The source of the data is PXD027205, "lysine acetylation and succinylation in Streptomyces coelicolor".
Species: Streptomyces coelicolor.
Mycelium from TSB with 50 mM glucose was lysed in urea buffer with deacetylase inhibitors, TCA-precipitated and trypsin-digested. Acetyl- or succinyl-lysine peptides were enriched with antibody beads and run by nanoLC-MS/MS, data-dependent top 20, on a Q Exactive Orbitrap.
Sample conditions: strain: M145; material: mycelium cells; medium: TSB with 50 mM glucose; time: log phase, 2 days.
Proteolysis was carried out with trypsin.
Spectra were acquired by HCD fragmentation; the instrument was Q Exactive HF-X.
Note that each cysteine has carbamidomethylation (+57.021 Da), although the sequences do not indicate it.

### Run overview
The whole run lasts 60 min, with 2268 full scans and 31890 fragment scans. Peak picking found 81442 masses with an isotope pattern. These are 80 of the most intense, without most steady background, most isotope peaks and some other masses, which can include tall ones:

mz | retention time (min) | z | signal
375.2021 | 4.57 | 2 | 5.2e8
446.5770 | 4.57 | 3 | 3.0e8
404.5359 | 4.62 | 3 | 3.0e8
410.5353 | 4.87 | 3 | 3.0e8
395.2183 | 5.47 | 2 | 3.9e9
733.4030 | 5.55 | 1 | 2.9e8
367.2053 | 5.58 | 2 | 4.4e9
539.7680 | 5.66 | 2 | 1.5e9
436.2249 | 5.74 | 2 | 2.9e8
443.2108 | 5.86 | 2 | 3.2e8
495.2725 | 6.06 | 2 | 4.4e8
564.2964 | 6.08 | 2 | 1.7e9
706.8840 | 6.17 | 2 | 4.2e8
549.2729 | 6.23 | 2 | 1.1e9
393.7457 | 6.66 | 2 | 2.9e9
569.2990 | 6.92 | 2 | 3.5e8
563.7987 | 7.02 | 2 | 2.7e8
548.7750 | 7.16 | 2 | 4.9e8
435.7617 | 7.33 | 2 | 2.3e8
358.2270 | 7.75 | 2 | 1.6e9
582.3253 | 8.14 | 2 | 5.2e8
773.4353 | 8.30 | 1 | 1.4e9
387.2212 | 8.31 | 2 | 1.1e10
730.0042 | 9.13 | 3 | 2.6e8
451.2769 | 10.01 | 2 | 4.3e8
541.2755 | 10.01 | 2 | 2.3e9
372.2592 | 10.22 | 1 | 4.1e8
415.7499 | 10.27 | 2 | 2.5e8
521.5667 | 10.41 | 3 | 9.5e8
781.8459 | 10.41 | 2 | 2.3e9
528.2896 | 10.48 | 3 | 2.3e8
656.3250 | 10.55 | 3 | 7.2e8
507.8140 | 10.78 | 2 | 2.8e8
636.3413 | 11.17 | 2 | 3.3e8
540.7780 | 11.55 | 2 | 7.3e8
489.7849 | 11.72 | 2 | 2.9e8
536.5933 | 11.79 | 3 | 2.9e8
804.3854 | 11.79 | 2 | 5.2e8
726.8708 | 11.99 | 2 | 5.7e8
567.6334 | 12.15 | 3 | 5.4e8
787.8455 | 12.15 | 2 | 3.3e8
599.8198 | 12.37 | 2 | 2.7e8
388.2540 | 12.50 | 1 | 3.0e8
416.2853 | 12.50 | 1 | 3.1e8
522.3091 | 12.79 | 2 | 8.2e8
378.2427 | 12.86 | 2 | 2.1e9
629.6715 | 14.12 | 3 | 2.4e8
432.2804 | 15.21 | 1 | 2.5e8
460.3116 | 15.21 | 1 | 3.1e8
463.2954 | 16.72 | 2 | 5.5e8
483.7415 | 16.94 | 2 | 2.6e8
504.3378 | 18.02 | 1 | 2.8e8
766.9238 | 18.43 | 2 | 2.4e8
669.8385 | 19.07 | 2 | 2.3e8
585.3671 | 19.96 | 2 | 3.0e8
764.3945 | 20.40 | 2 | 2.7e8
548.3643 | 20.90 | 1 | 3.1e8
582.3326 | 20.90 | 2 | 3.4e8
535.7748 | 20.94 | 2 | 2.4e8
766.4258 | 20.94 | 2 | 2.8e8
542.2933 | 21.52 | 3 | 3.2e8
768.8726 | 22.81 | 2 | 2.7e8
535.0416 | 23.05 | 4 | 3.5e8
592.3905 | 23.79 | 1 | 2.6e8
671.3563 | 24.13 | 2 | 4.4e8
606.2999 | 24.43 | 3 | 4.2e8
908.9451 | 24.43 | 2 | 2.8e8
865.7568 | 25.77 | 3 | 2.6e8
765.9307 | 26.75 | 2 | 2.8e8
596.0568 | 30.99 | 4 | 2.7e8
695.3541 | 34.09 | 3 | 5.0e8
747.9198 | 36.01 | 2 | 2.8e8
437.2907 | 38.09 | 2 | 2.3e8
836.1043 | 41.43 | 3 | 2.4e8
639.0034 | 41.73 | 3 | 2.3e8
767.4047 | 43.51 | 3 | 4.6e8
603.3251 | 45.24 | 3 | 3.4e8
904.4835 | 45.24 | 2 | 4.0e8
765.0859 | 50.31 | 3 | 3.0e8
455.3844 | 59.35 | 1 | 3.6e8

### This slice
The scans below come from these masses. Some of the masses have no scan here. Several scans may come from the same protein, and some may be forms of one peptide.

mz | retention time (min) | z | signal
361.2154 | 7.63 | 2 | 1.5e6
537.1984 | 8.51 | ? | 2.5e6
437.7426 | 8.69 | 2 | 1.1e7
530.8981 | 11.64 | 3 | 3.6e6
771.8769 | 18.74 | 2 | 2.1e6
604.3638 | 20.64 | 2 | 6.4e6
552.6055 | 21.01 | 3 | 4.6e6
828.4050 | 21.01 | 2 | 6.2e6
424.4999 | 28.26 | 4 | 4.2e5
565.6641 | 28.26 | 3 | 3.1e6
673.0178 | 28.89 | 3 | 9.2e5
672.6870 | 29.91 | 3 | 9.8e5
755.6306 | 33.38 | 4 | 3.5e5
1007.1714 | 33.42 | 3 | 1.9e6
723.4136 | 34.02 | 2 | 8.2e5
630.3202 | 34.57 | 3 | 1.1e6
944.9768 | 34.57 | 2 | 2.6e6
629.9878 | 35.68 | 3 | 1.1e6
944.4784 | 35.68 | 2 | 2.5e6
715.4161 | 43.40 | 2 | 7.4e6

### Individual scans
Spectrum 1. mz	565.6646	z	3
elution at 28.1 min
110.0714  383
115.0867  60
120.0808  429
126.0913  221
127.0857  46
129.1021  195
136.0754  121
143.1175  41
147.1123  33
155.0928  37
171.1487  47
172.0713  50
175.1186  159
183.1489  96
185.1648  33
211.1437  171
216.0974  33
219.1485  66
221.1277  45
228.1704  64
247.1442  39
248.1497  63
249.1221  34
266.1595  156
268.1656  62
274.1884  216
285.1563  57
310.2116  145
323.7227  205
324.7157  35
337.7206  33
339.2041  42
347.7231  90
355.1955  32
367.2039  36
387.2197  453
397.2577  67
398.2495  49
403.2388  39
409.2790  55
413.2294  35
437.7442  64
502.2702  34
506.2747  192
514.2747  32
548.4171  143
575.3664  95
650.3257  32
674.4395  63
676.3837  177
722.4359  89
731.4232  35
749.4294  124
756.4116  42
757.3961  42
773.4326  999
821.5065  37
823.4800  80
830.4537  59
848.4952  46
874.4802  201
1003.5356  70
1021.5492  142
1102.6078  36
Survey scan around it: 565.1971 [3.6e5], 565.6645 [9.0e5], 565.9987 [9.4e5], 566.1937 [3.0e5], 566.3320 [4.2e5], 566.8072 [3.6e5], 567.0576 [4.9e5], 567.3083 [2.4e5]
Interpretation: HKPLVVFTPK(ac)SMLR [confident, 99%]
Assignments: immonium H (110.0714); immonium F (120.0808); immonium K(ac)-NH3 (126.0913); immonium K(ac) (143.1175); y1 (175.1186); int PL-CO (183.1489); int PL (211.1437); int VF-CO (219.1485); int FT-CO (221.1277); int VF (247.1442); b2-H2O (248.1497); int FT (249.1221); b2 (266.1595); int PK(ac) (268.1656); int PLV (310.2116); b6++ (337.7206); int PK(ac)S (355.1955); y6++ (387.2197); int PLVV (409.2790); y7++ (437.7442); y8-H2O++ (502.2702); y4 (506.2747); b5 (575.3664); b6 (674.4395); y5 (676.3837); y6-NH3 (756.4116); y6 (773.4326); b7 (821.5065); y7 (874.4802); y8-H2O (1003.5356); y8 (1021.5492); y9-H2O (1102.6078)

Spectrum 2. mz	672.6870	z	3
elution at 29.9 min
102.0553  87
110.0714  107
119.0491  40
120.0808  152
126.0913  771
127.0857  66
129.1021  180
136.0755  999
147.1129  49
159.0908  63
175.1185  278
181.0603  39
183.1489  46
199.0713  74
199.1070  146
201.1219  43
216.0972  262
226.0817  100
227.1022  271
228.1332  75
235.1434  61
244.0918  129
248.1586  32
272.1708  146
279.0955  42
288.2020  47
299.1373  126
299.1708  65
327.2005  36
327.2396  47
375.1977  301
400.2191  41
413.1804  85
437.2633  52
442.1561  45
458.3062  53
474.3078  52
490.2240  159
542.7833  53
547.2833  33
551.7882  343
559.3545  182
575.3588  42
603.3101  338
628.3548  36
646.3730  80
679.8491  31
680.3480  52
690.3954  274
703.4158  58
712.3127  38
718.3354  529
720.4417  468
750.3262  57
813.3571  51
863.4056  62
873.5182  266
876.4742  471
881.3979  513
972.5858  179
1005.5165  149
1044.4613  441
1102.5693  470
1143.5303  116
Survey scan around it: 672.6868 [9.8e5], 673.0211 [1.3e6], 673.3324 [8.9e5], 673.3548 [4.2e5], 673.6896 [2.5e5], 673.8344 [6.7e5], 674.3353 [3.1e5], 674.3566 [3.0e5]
Interpretation: KVVFTAGK(ac)VYYDLDAER [confident, 99%]
Assignments: immonium E (102.0553); immonium F (120.0808); immonium K(ac)-NH3 (126.0913); immonium Y (136.0755); y1 (175.1185); int GK(ac) (228.1332); int YD (279.0955); int AGK(ac) (299.1708); int GK(ac)V (327.2005); b3 (327.2396); y3 (375.1977); int TAGK(ac) (400.2191); b8++ (437.2633); b4 (474.3078); y4 (490.2240); b5 (575.3588); y5 (603.3101); b7 (703.4158); y6 (718.3354); b8 (873.5182); y7 (881.3979); b9 (972.5858); y8 (1044.4613); y9 (1143.5303)

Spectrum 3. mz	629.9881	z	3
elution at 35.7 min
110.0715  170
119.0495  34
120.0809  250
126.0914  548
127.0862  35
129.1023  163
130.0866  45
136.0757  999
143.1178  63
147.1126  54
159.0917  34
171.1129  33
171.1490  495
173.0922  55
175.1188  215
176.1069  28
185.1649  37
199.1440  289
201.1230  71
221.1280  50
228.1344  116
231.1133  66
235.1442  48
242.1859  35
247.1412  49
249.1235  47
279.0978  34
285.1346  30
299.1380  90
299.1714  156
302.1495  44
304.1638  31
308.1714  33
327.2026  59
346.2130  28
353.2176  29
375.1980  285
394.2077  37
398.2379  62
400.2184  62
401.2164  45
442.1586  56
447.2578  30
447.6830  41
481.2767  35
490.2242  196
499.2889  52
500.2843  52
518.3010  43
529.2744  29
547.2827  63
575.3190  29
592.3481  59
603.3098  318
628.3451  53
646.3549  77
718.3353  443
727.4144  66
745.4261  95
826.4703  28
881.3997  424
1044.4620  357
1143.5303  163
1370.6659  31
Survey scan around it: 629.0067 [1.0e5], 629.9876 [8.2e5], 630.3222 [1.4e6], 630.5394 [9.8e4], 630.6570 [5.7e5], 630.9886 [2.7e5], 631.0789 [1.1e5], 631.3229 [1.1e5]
Compared with scan 2, this peptide measures about 128.10 Da lighter. The peaks in common include scan 2's y1, y3, y4, y5, y6, y7, y8 and y9. Shifted by that mass: scan 2's b3 to 199.1440 (b2 here), b4 to 346.2130 (b3 here), b5 to 447.2578 (b4 here), b7 to 575.3190 (b6 here), b8 to 745.4261 (b7 here).
Interpretation: VVFTAGK(ac)VYYDLDAER [confident, 99%]
Assignments: immonium F (120.0809); immonium K(ac)-NH3 (126.0914); immonium Y (136.0757); immonium K(ac) (143.1178); a2 (171.1490); int TA (173.0922); y1 (175.1188); b2 (199.1440); int FT-CO (221.1280); int GK(ac) (228.1344); int FT-H2O (231.1133); int FT (249.1235); int YD (279.0978); int AGK(ac) (299.1714); y2 (304.1638); int GK(ac)V (327.2026); b3 (346.2130); y3 (375.1980); int AGK(ac)V (398.2379); int TAGK(ac) (400.2184); int YYD (442.1586); b4 (447.2578); y4 (490.2242); b5-H2O (500.2843); b5 (518.3010); b6 (575.3190); y5 (603.3098); y6 (718.3353); b7-H2O (727.4144); b7 (745.4261); y7 (881.3997); y8 (1044.4620); y9 (1143.5303); y11 (1370.6659)

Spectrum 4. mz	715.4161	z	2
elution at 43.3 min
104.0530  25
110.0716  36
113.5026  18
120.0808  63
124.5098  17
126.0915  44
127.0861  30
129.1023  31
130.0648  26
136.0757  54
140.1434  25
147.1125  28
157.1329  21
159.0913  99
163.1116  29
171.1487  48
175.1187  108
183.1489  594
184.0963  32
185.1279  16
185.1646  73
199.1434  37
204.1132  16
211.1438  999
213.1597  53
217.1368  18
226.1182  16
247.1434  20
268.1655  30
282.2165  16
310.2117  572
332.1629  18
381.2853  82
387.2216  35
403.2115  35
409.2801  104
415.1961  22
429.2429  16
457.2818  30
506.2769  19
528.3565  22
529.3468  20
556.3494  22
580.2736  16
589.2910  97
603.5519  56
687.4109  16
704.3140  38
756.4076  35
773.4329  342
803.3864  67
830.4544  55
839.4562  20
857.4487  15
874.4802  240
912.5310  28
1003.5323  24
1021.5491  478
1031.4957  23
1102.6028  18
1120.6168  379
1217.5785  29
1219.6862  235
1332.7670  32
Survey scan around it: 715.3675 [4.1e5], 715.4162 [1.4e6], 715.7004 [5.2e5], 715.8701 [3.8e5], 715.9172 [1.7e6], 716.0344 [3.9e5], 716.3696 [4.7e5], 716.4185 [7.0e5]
Against scan 1, the neutral mass is about 265.15 Da lighter. Recurring here: that scan's y1, y4, y6, y6++, y7 and y8. Shifted by that mass: that scan's b5 to 310.2117 (b3 here), b6 to 409.2801 (b4 here), b7 to 556.3494 (b5 here).
Interpretation: PLVVFTPK(ac)SMLR [confident, 99%]
Assignments: immonium M (104.0530); immonium F (120.0808); immonium K(ac)-NH3 (126.0915); int VV-CO (171.1487); y1 (175.1187); a2 (183.1489); int LV-CO (185.1646); int VV (199.1434); b2 (211.1438); int LV (213.1597); int VF (247.1434); int PK(ac) (268.1655); a3 (282.2165); b3 (310.2117); int SML (332.1629); a4 (381.2853); y6++ (387.2216); b4 (409.2801); y4 (506.2769); a5 (528.3565); b5 (556.3494); y6-NH3 (756.4076); y6 (773.4329); y7-NH3 (857.4487); y7 (874.4802); y8-H2O (1003.5323); y8 (1021.5491); y9-H2O (1102.6028); y9 (1120.6168); y10 (1219.6862); y11 (1332.7670)

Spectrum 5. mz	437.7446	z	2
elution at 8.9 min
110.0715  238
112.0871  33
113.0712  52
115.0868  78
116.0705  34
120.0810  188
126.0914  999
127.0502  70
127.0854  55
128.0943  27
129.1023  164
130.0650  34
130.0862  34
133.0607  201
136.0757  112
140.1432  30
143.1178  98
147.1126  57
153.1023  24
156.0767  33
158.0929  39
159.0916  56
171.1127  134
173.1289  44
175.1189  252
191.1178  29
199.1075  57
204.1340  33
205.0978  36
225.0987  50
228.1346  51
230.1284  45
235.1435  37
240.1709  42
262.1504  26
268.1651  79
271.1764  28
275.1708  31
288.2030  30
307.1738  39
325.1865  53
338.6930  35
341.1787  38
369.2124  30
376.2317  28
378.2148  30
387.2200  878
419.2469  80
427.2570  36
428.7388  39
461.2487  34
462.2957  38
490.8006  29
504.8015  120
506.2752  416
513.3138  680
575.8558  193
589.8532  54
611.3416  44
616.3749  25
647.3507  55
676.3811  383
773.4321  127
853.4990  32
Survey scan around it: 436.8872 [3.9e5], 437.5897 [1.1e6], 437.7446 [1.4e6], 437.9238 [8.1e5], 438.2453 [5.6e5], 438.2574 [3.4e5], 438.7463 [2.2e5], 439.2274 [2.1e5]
Relative to scan 4, this peptide measures about 555.34 Da lighter. Shared peaks include that scan's y1, y4, y6 and y6++.
Interpretation: TPK(ac)SMLR [confident, 99%]
Assignments: immonium R-NH3 (112.0871); immonium K(ac)-NH3 (126.0914); immonium K(ac) (143.1178); y1-NH3 (158.0929); a2 (171.1127); y1 (175.1189); b2 (199.1075); y2-NH3 (271.1764); y2 (288.2030); y5++ (338.6930); b3 (369.2124); y6-H2O++ (378.2148); y6++ (387.2200); y3 (419.2469); p-H2O++ (428.7388); y4 (506.2752); y5 (676.3811); y6 (773.4321)

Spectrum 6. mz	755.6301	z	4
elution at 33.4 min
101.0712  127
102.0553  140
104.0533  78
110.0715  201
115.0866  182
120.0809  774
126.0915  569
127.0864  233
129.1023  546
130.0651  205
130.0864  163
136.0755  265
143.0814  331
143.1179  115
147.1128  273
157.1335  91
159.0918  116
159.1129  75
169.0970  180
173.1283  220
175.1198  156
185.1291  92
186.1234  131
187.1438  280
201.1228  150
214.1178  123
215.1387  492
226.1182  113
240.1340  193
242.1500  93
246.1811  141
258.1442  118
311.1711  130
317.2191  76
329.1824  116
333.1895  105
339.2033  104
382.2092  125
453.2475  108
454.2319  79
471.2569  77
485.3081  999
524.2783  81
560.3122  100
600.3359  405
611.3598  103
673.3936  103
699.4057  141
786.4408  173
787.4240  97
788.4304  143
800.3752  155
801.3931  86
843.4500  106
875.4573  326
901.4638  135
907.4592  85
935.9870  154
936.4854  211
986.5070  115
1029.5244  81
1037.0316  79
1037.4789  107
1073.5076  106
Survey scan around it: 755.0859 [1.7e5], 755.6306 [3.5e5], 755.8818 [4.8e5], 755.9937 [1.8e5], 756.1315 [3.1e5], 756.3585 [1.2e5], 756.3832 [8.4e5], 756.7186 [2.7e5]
Interpretation: AAASK(ac)AEEFTTGQFRPVIGDDSVDPAAVK [confident, 99%]
Assignments: immonium Q (101.0712); immonium E (102.0553); a2 (115.0866); immonium F (120.0809); immonium K(ac)-NH3 (126.0915); y1-H2O (129.1023); y1-NH3 (130.0864); b2 (143.0814); immonium K(ac) (143.1179); y1 (147.1128); y3++ (159.1129); int PA (169.0970); a3 (186.1234); b3 (214.1178); int PAA (240.1340); int K(ac)A (242.1500); y2 (246.1811); int SK(ac) (258.1442); int ASK(ac)-H2O (311.1711); y3 (317.2191); int ASK(ac) (329.1824); int PAAV (339.2033); b5-H2O (453.2475); b5-NH3 (454.2319); b5 (471.2569); y5 (485.3081); b6-H2O (524.2783); y6 (600.3359); y7 (699.4057); y8 (786.4408); b8 (800.3752); y16++ (843.4500); y9 (901.4638); y18++ (935.9870); y18++ isotope (936.4854); y19++ (986.5070); y20++ (1037.0316); y11 (1073.5076)

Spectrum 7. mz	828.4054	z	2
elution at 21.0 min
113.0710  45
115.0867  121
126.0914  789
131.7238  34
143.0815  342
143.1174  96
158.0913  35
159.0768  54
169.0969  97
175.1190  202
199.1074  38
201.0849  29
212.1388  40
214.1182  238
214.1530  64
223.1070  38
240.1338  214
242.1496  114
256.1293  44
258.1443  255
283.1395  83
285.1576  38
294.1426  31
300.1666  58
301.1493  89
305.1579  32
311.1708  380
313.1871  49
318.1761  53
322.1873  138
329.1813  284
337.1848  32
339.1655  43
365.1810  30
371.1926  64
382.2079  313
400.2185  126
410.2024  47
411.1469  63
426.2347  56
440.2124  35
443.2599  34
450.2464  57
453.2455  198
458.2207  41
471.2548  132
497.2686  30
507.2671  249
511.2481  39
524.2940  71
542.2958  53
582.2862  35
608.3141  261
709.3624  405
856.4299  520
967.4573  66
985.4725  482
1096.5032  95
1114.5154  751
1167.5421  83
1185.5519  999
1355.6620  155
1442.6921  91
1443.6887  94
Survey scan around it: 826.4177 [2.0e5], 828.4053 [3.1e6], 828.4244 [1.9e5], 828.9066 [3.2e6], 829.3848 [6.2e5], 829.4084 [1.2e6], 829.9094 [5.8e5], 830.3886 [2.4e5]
Compared with scan 6, this peptide measures about 1363.70 Da lighter. Shared peaks include that scan's b2, b3 and b5.
Interpretation: AAASK(ac)AEEFTTGQFR [confident, 99%]
Assignments: a2 (115.0867); immonium K(ac)-NH3 (126.0914); b2 (143.0815); immonium K(ac) (143.1174); y1-NH3 (158.0913); int AS (159.0768); y1 (175.1190); int AE (201.0849); b3 (214.1182); int K(ac)A-CO (214.1530); int SK(ac)-H2O (240.1338); int K(ac)A (242.1496); int SK(ac) (258.1443); b4-H2O (283.1395); b4 (301.1493); y2-NH3 (305.1579); int ASK(ac)-H2O (311.1708); y2 (322.1873); int ASK(ac) (329.1813); int K(ac)AE (371.1926); int AASK(ac) (400.2185); a5 (443.2599); y3 (450.2464); b5-H2O (453.2455); int SK(ac)AE (458.2207); b5 (471.2548); y4 (507.2671); b6 (542.2958); y5 (608.3141); y6 (709.3624); y7 (856.4299); y8-H2O (967.4573); y8 (985.4725); y9-H2O (1096.5032); y9 (1114.5154); y10-H2O (1167.5421); y10 (1185.5519); y11 (1355.6620); y12 (1442.6921); y12 isotope (1443.6887)

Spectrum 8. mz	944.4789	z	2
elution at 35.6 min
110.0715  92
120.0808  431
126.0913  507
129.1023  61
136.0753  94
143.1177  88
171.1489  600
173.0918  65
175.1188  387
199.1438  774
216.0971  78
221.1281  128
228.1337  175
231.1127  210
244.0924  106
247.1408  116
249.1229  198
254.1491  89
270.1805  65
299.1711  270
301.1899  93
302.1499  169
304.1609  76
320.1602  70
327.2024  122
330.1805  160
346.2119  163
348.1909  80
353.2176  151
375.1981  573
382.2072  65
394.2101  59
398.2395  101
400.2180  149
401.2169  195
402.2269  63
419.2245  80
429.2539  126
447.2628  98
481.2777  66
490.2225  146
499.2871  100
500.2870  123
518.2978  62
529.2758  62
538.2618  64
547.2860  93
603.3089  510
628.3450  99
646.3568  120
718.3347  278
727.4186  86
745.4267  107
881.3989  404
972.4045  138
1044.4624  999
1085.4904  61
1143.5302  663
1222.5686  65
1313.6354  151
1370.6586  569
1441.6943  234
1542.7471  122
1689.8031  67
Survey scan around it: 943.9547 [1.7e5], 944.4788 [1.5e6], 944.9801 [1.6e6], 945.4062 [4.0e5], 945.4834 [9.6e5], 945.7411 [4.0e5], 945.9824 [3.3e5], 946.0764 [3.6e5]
The same neutral mass as scan 3, in a different charge state and at about the same time. Recurring here: that scan's y3, y4, y5, y6, y7, y8, y9 and y11.
Interpretation: VVFTAGK(ac)VYYDLDAER [confident, 99%]
Assignments: immonium F (120.0808); immonium K(ac)-NH3 (126.0913); immonium Y (136.0753); immonium K(ac) (143.1177); a2 (171.1489); int TA (173.0918); y1 (175.1188); b2 (199.1438); int FT-CO (221.1281); int GK(ac) (228.1337); int FT-H2O (231.1127); int FT (249.1229); int K(ac)V (270.1805); int AGK(ac) (299.1711); int FTA-H2O (302.1499); y2 (304.1609); int FTA (320.1602); int GK(ac)V (327.2024); int VFT-H2O (330.1805); b3 (346.2119); int VFT (348.1909); y3 (375.1981); int AGK(ac)V (398.2395); int TAGK(ac) (400.2180); b4-H2O (429.2539); b4 (447.2628); y4 (490.2225); b5-H2O (500.2870); b5 (518.2978); y5 (603.3089); y6 (718.3347); b7-H2O (727.4186); b7 (745.4267); y7 (881.3989); y8 (1044.4624); y9 (1143.5302); y10 (1313.6354); y11 (1370.6586); y12 (1441.6943); y13 (1542.7471); y14 (1689.8031)

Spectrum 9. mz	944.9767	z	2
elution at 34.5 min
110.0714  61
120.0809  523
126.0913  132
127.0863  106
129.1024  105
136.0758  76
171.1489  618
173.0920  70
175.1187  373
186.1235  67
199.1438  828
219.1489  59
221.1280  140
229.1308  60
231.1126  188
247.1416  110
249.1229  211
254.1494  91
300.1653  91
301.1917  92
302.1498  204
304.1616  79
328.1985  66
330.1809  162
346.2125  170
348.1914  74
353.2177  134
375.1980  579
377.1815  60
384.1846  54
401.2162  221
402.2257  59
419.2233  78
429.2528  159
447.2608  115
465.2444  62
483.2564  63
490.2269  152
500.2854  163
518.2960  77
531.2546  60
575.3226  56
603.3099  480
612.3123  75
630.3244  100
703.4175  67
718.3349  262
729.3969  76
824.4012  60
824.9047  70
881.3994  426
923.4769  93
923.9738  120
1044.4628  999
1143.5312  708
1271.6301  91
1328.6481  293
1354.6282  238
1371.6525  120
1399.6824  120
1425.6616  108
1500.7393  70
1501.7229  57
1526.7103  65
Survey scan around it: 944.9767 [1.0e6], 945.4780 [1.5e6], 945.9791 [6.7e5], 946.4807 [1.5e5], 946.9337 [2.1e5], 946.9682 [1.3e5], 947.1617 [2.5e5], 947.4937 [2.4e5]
Against scan 8, this peptide measures about 1.00 Da heavier. Shared peaks include scan 8's y2, y3, y4, y5, y6, y7, y8 and y9. Shifted by that mass: scan 8's y11 to 1371.6525.
Interpretation: VVFTAGK(carb)VYYDLDAER [probable, 90%]
Assignments: immonium F (120.0809); immonium Y (136.0758); a2 (171.1489); int TA (173.0920); y1 (175.1187); b2 (199.1438); int VF-CO (219.1489); int FT-CO (221.1280); int GK(carb) (229.1308); int FT-H2O (231.1126); int VF (247.1416); int FT (249.1229); int AGK(carb) (300.1653); y2 (304.1616); b3-H2O (328.1985); int VFT-H2O (330.1809); b3 (346.2125); int VFT (348.1914); y3 (375.1980); int FTAG (377.1815); int TAGK(carb) (401.2162); b4-H2O (429.2528); b4 (447.2608); y4 (490.2269); b5-H2O (500.2854); b5 (518.2960); b6 (575.3226); y5 (603.3099); y6 (718.3349); b7-NH3 (729.3969); y7 (881.3994); y8 (1044.4628); y9 (1143.5312); y11-NH3 (1354.6282); y11 (1371.6525); y12-NH3 (1425.6616); y13-NH3 (1526.7103)

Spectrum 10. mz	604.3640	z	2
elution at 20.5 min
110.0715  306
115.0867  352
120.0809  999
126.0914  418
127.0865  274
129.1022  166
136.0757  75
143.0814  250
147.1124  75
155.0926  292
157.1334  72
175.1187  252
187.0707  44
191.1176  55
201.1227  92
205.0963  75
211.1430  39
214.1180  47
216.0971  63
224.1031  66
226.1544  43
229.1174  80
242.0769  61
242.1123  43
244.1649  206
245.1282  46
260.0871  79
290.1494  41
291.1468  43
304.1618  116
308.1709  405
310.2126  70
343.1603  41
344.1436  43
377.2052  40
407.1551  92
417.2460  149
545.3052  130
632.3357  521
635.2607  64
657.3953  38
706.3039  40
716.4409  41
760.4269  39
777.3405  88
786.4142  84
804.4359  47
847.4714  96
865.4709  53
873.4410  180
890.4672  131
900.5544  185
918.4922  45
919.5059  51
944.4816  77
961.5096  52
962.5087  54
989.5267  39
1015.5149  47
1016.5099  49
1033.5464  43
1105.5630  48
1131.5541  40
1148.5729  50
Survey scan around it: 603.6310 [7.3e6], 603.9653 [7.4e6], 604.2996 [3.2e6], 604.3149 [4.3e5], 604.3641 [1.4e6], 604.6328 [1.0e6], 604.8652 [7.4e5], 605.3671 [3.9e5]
Interpretation: HK(ac)PLVVFTPK [possible, 55%]
Assignments: immonium H (110.0715); immonium F (120.0809); immonium K(ac)-NH3 (126.0914); y1-H2O (129.1022); y1 (147.1124); y2-H2O (226.1544); y2 (244.1649); b2-NH3 (291.1468); b2 (308.1709); int PLV (310.2126); int PLVVFT (657.3953); b6 (716.4409); y8 (900.5544)

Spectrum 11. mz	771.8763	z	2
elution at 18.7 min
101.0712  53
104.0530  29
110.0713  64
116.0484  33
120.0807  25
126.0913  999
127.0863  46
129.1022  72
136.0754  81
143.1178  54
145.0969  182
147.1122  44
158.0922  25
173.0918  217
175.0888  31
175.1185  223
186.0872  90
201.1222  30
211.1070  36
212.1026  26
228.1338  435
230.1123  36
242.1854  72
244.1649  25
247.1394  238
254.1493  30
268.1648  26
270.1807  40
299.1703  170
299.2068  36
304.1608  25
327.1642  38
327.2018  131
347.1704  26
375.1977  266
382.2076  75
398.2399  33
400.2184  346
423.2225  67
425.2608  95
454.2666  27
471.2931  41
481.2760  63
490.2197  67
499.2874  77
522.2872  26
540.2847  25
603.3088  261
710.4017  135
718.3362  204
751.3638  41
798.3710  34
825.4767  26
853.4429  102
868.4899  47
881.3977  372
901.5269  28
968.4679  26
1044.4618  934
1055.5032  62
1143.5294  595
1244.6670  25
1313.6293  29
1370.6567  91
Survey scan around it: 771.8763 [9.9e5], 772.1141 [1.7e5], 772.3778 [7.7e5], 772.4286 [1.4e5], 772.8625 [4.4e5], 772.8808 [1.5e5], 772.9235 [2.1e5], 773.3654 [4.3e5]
Relative to scan 3, the neutral mass is about 345.20 Da lighter. Recurring here: that scan's y3, y4, y5, y6, y7, y8, y9 and y11. Moved by the same mass: that scan's b5 to 173.0918 (b2 here), b6 to 230.1123 (b3 here), b7 to 400.2184 (b4 here).
Interpretation: TAGK(ac)VYYDLDAER [confident, 99%]
Assignments: immonium K(ac)-NH3 (126.0913); immonium Y (136.0754); immonium K(ac) (143.1178); a2 (145.0969); y1-NH3 (158.0922); b2 (173.0918); y1 (175.1185); b3-H2O (212.1026); int GK(ac) (228.1338); b3 (230.1123); int K(ac)V-CO (242.1854); int K(ac)V (270.1807); int AGK(ac) (299.1703); y2 (304.1608); int GK(ac)V (327.2018); y3 (375.1977); b4-H2O (382.2076); int AGK(ac)V (398.2399); b4 (400.2184); a5 (471.2931); b5-H2O (481.2760); y4 (490.2197); b5 (499.2874); y5 (603.3088); y6 (718.3362); y7 (881.3977); y8 (1044.4618); y9 (1143.5294); y10 (1313.6293); y11 (1370.6567)

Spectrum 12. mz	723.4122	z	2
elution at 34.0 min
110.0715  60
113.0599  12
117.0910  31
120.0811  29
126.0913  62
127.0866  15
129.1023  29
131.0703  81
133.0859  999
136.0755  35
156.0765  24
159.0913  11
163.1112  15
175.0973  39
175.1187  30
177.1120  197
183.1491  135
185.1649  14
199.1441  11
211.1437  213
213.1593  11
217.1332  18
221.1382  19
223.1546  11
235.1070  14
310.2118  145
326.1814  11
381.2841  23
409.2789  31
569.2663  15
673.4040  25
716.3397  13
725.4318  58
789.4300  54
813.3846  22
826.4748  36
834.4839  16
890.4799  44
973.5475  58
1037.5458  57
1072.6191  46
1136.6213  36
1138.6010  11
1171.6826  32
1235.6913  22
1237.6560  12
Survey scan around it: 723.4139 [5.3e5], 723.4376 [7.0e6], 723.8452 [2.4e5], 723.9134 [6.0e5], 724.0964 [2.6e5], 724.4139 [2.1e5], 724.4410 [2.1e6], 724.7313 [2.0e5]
Relative to scan 4, the neutral mass is about 15.99 Da heavier. Shared peaks include scan 4's b2, b3, b4 and y1. Moved by the same mass: that scan's y6 to 789.4300, y7 to 890.4799, y8 to 1037.5458, y9 to 1136.6213, y10 to 1235.6913.
Interpretation: PLVVFTPK(ac)SM(ox)LR [confident, 99%]
Assignments: immonium F (120.0811); immonium K(ac)-NH3 (126.0913); y1 (175.1187); a2 (183.1491); b2 (211.1437); b3 (310.2118); a4 (381.2841); b4 (409.2789); y6-CH4SO (725.4318); y6 (789.4300); y7-CH4SO (826.4748); y7 (890.4799); y8-CH4SO (973.5475); y8 (1037.5458); y9-CH4SO (1072.6191); y9 (1136.6213); y10-CH4SO (1171.6826); y10 (1235.6913)

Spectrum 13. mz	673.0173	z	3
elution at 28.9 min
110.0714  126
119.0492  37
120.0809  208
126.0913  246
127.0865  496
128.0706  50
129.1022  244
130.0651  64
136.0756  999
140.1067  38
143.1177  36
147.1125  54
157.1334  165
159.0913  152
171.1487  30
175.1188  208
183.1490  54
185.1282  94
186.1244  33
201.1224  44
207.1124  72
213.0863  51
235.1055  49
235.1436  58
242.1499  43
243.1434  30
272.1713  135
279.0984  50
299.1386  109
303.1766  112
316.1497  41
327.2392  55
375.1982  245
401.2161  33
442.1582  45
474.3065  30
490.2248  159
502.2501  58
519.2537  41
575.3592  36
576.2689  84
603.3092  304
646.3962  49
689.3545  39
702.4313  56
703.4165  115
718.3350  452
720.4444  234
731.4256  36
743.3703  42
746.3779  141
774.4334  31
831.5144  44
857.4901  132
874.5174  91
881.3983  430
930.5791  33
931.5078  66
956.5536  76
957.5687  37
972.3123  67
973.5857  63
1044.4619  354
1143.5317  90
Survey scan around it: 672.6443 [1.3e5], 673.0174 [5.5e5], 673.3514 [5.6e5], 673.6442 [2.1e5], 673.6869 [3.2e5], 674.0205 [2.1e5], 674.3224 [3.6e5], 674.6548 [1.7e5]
Interpretation: KVVFTAGK(ac)VYYDLDAER isolated at M+1 [probable, 90%]
Assignments: immonium F (120.0809); immonium K(ac)-NH3 (126.0913); immonium Y (136.0756); immonium K(ac) (143.1177); y1 (175.1188); int YD (279.0984); b3 (327.2392); y3 (375.1982); int YYD (442.1582); b4 (474.3065); y4 (490.2248); b5 (575.3592); y5 (603.3092); b6 (646.3962); b7 (703.4165); y6 (718.3350); y7 (881.3983); y8 (1044.4619); y9 (1143.5317)

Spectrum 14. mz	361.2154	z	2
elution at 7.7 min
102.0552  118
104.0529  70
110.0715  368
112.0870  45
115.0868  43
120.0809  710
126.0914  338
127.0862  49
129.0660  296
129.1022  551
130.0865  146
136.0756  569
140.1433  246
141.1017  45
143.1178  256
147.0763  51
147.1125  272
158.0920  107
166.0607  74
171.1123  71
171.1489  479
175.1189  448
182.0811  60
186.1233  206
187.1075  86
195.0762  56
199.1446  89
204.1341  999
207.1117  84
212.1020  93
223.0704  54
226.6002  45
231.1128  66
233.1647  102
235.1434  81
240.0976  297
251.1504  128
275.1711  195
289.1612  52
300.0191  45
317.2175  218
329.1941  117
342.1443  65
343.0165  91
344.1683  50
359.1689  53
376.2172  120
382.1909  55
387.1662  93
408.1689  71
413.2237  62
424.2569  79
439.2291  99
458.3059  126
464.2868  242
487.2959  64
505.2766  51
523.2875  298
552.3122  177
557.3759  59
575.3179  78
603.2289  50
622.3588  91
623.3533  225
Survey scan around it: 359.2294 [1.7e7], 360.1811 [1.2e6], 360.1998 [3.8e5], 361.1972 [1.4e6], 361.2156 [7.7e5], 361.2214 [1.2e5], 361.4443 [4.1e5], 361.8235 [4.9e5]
Relative to scan 3, this peptide measures about 1166.53 Da lighter. Recurring here: that scan's b2 and b6. Moved by the same mass: that scan's y11 to 204.1341 (y2 here).
Interpretation: VVFTAGK [confident, 98%]
Assignments: immonium F (120.0809); y1-H2O (129.1022); y1-NH3 (130.0865); y1 (147.1125); a2 (171.1489); y2-H2O (186.1233); y2-NH3 (187.1075); b2 (199.1446); y2 (204.1341); y3 (275.1711); y4 (376.2172); y5-H2O (505.2766); y5 (523.2875); b6 (575.3179); y6 (622.3588)

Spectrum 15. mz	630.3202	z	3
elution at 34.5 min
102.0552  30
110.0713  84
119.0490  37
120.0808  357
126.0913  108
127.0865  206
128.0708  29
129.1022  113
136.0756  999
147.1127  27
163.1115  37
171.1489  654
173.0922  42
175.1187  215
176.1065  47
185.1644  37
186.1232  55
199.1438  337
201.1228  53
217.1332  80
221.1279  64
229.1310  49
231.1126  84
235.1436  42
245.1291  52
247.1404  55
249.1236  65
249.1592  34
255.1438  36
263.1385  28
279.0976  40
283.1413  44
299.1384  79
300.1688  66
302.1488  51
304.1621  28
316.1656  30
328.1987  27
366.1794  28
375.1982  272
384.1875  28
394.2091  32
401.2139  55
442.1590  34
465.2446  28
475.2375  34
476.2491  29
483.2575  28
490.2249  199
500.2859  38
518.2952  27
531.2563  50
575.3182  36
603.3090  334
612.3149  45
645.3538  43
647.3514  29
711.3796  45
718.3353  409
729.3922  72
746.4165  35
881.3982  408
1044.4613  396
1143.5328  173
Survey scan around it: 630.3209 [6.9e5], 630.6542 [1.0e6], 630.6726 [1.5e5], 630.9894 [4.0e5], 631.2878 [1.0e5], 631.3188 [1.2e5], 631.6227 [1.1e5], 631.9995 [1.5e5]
Interpretation: VVFTAGK(ac)VYYDLDAER isolated at M+1 [confident, 99%]
Assignments: immonium E (102.0552); immonium F (120.0808); immonium K(ac)-NH3 (126.0913); immonium Y (136.0756); a2 (171.1489); int TA (173.0922); y1 (175.1187); b2 (199.1438); int FT-CO (221.1279); int FT-H2O (231.1126); int VY-CO (235.1436); int FT (249.1236); int VY (263.1385); int YD (279.0976); y2 (304.1621); b3-H2O (328.1987); y3 (375.1982); int YYD (442.1590); y4 (490.2249); b5-H2O (500.2859); b5 (518.2952); b6 (575.3182); y5 (603.3090); y6 (718.3353); y7 (881.3982); y8 (1044.4613); y9 (1143.5328)

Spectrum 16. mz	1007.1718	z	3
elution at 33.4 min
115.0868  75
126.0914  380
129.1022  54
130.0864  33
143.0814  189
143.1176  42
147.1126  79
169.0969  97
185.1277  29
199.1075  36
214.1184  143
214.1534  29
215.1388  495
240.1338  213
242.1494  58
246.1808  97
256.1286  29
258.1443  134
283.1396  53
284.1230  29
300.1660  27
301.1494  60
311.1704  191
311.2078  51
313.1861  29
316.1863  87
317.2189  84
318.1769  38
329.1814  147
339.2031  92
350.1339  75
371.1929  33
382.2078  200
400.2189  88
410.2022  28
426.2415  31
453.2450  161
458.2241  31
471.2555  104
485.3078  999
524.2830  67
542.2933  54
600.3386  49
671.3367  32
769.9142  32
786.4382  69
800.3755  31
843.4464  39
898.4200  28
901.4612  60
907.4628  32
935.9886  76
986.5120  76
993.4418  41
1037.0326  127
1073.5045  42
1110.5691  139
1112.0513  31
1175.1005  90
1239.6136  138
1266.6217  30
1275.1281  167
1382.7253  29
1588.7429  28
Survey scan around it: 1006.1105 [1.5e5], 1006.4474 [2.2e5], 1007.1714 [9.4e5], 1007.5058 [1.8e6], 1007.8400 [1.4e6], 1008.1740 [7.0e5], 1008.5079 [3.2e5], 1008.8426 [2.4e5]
Same neutral mass as scan 6, at another charge and at about the same time. Shared peaks include that scan's y6, y8, y9, y11, y16++, y18++, y19++ and y20++.
Interpretation: AAASK(ac)AEEFTTGQFRPVIGDDSVDPAAVK [confident, 99%]
Assignments: a2 (115.0868); immonium K(ac)-NH3 (126.0914); y1-H2O (129.1022); y1-NH3 (130.0864); b2 (143.0814); immonium K(ac) (143.1176); y1 (147.1126); int PA (169.0969); b3 (214.1184); int K(ac)A-CO (214.1534); int PAA (240.1338); int K(ac)A (242.1494); y2 (246.1808); int SK(ac) (258.1443); b4-H2O (283.1396); int DPA (284.1230); b4 (301.1494); int ASK(ac)-H2O (311.1704); y3 (317.2189); int ASK(ac) (329.1814); int PAAV (339.2031); int K(ac)AE (371.1929); int AASK(ac) (400.2189); b5-H2O (453.2450); int SK(ac)AE (458.2241); b5 (471.2555); y5 (485.3078); b6-H2O (524.2830); b6 (542.2933); y6 (600.3386); b7 (671.3367); y15++ (769.9142); y8 (786.4382); b8 (800.3755); y16++ (843.4464); y9 (901.4612); y18++ (935.9886); y19++ (986.5120); y20++ (1037.0326); y11 (1073.5045); y21++ (1110.5691); y22++ (1175.1005); y23++ (1239.6136); y24-NH3++ (1266.6217); y24++ (1275.1281); y14 (1382.7253)

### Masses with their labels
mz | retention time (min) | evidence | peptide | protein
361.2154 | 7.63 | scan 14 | VVFTAGK | Multifunctional 2-oxoglutarate metabolism enzyme (Q9FBR4)
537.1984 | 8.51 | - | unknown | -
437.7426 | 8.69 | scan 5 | TPK(ac)SMLR | Multifunctional 2-oxoglutarate metabolism enzyme (Q9FBR4)
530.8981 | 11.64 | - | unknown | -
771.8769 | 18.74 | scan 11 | TAGK(ac)VYYDLDAER | Multifunctional 2-oxoglutarate metabolism enzyme (Q9FBR4)
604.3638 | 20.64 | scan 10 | HK(ac)PLVVFTPK (uncertain) | Multifunctional 2-oxoglutarate metabolism enzyme (Q9FBR4), if the peptide is right
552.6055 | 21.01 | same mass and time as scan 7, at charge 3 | AAASK(ac)AEEFTTGQFR | Multifunctional 2-oxoglutarate metabolism enzyme (Q9FBR4)
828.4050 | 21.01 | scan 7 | AAASK(ac)AEEFTTGQFR | Multifunctional 2-oxoglutarate metabolism enzyme (Q9FBR4)
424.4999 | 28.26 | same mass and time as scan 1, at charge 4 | HKPLVVFTPK(ac)SMLR | Multifunctional 2-oxoglutarate metabolism enzyme (Q9FBR4)
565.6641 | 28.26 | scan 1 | HKPLVVFTPK(ac)SMLR | Multifunctional 2-oxoglutarate metabolism enzyme (Q9FBR4)
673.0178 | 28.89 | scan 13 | KVVFTAGK(ac)VYYDLDAER isolated at M+1 | Multifunctional 2-oxoglutarate metabolism enzyme (Q9FBR4)
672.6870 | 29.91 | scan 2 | KVVFTAGK(ac)VYYDLDAER | Multifunctional 2-oxoglutarate metabolism enzyme (Q9FBR4)
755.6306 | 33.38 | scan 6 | AAASK(ac)AEEFTTGQFRPVIGDDSVDPAAVK | Multifunctional 2-oxoglutarate metabolism enzyme (Q9FBR4)
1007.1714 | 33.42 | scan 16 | AAASK(ac)AEEFTTGQFRPVIGDDSVDPAAVK | Multifunctional 2-oxoglutarate metabolism enzyme (Q9FBR4)
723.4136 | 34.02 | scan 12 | PLVVFTPK(ac)SM(ox)LR | Multifunctional 2-oxoglutarate metabolism enzyme (Q9FBR4)
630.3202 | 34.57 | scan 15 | VVFTAGK(ac)VYYDLDAER isolated at M+1 | Multifunctional 2-oxoglutarate metabolism enzyme (Q9FBR4)
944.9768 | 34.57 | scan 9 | VVFTAGK(carb)VYYDLDAER | Multifunctional 2-oxoglutarate metabolism enzyme (Q9FBR4)
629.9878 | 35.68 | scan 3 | VVFTAGK(ac)VYYDLDAER | Multifunctional 2-oxoglutarate metabolism enzyme (Q9FBR4)
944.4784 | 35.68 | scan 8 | VVFTAGK(ac)VYYDLDAER | Multifunctional 2-oxoglutarate metabolism enzyme (Q9FBR4)
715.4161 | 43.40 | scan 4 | PLVVFTPK(ac)SMLR | Multifunctional 2-oxoglutarate metabolism enzyme (Q9FBR4)

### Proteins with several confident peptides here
- Scans 1, 2, 3, 4, 5, 6, 7, 8, 9, 11, 12, 13, 14, 15 and 16: 9 peptides of Multifunctional 2-oxoglutarate metabolism enzyme (SCO5281, Q9FBR4). These scans cover residues 1103-1116 and 1119-1164 of its 1272 residues. Scan 10 may belong here too.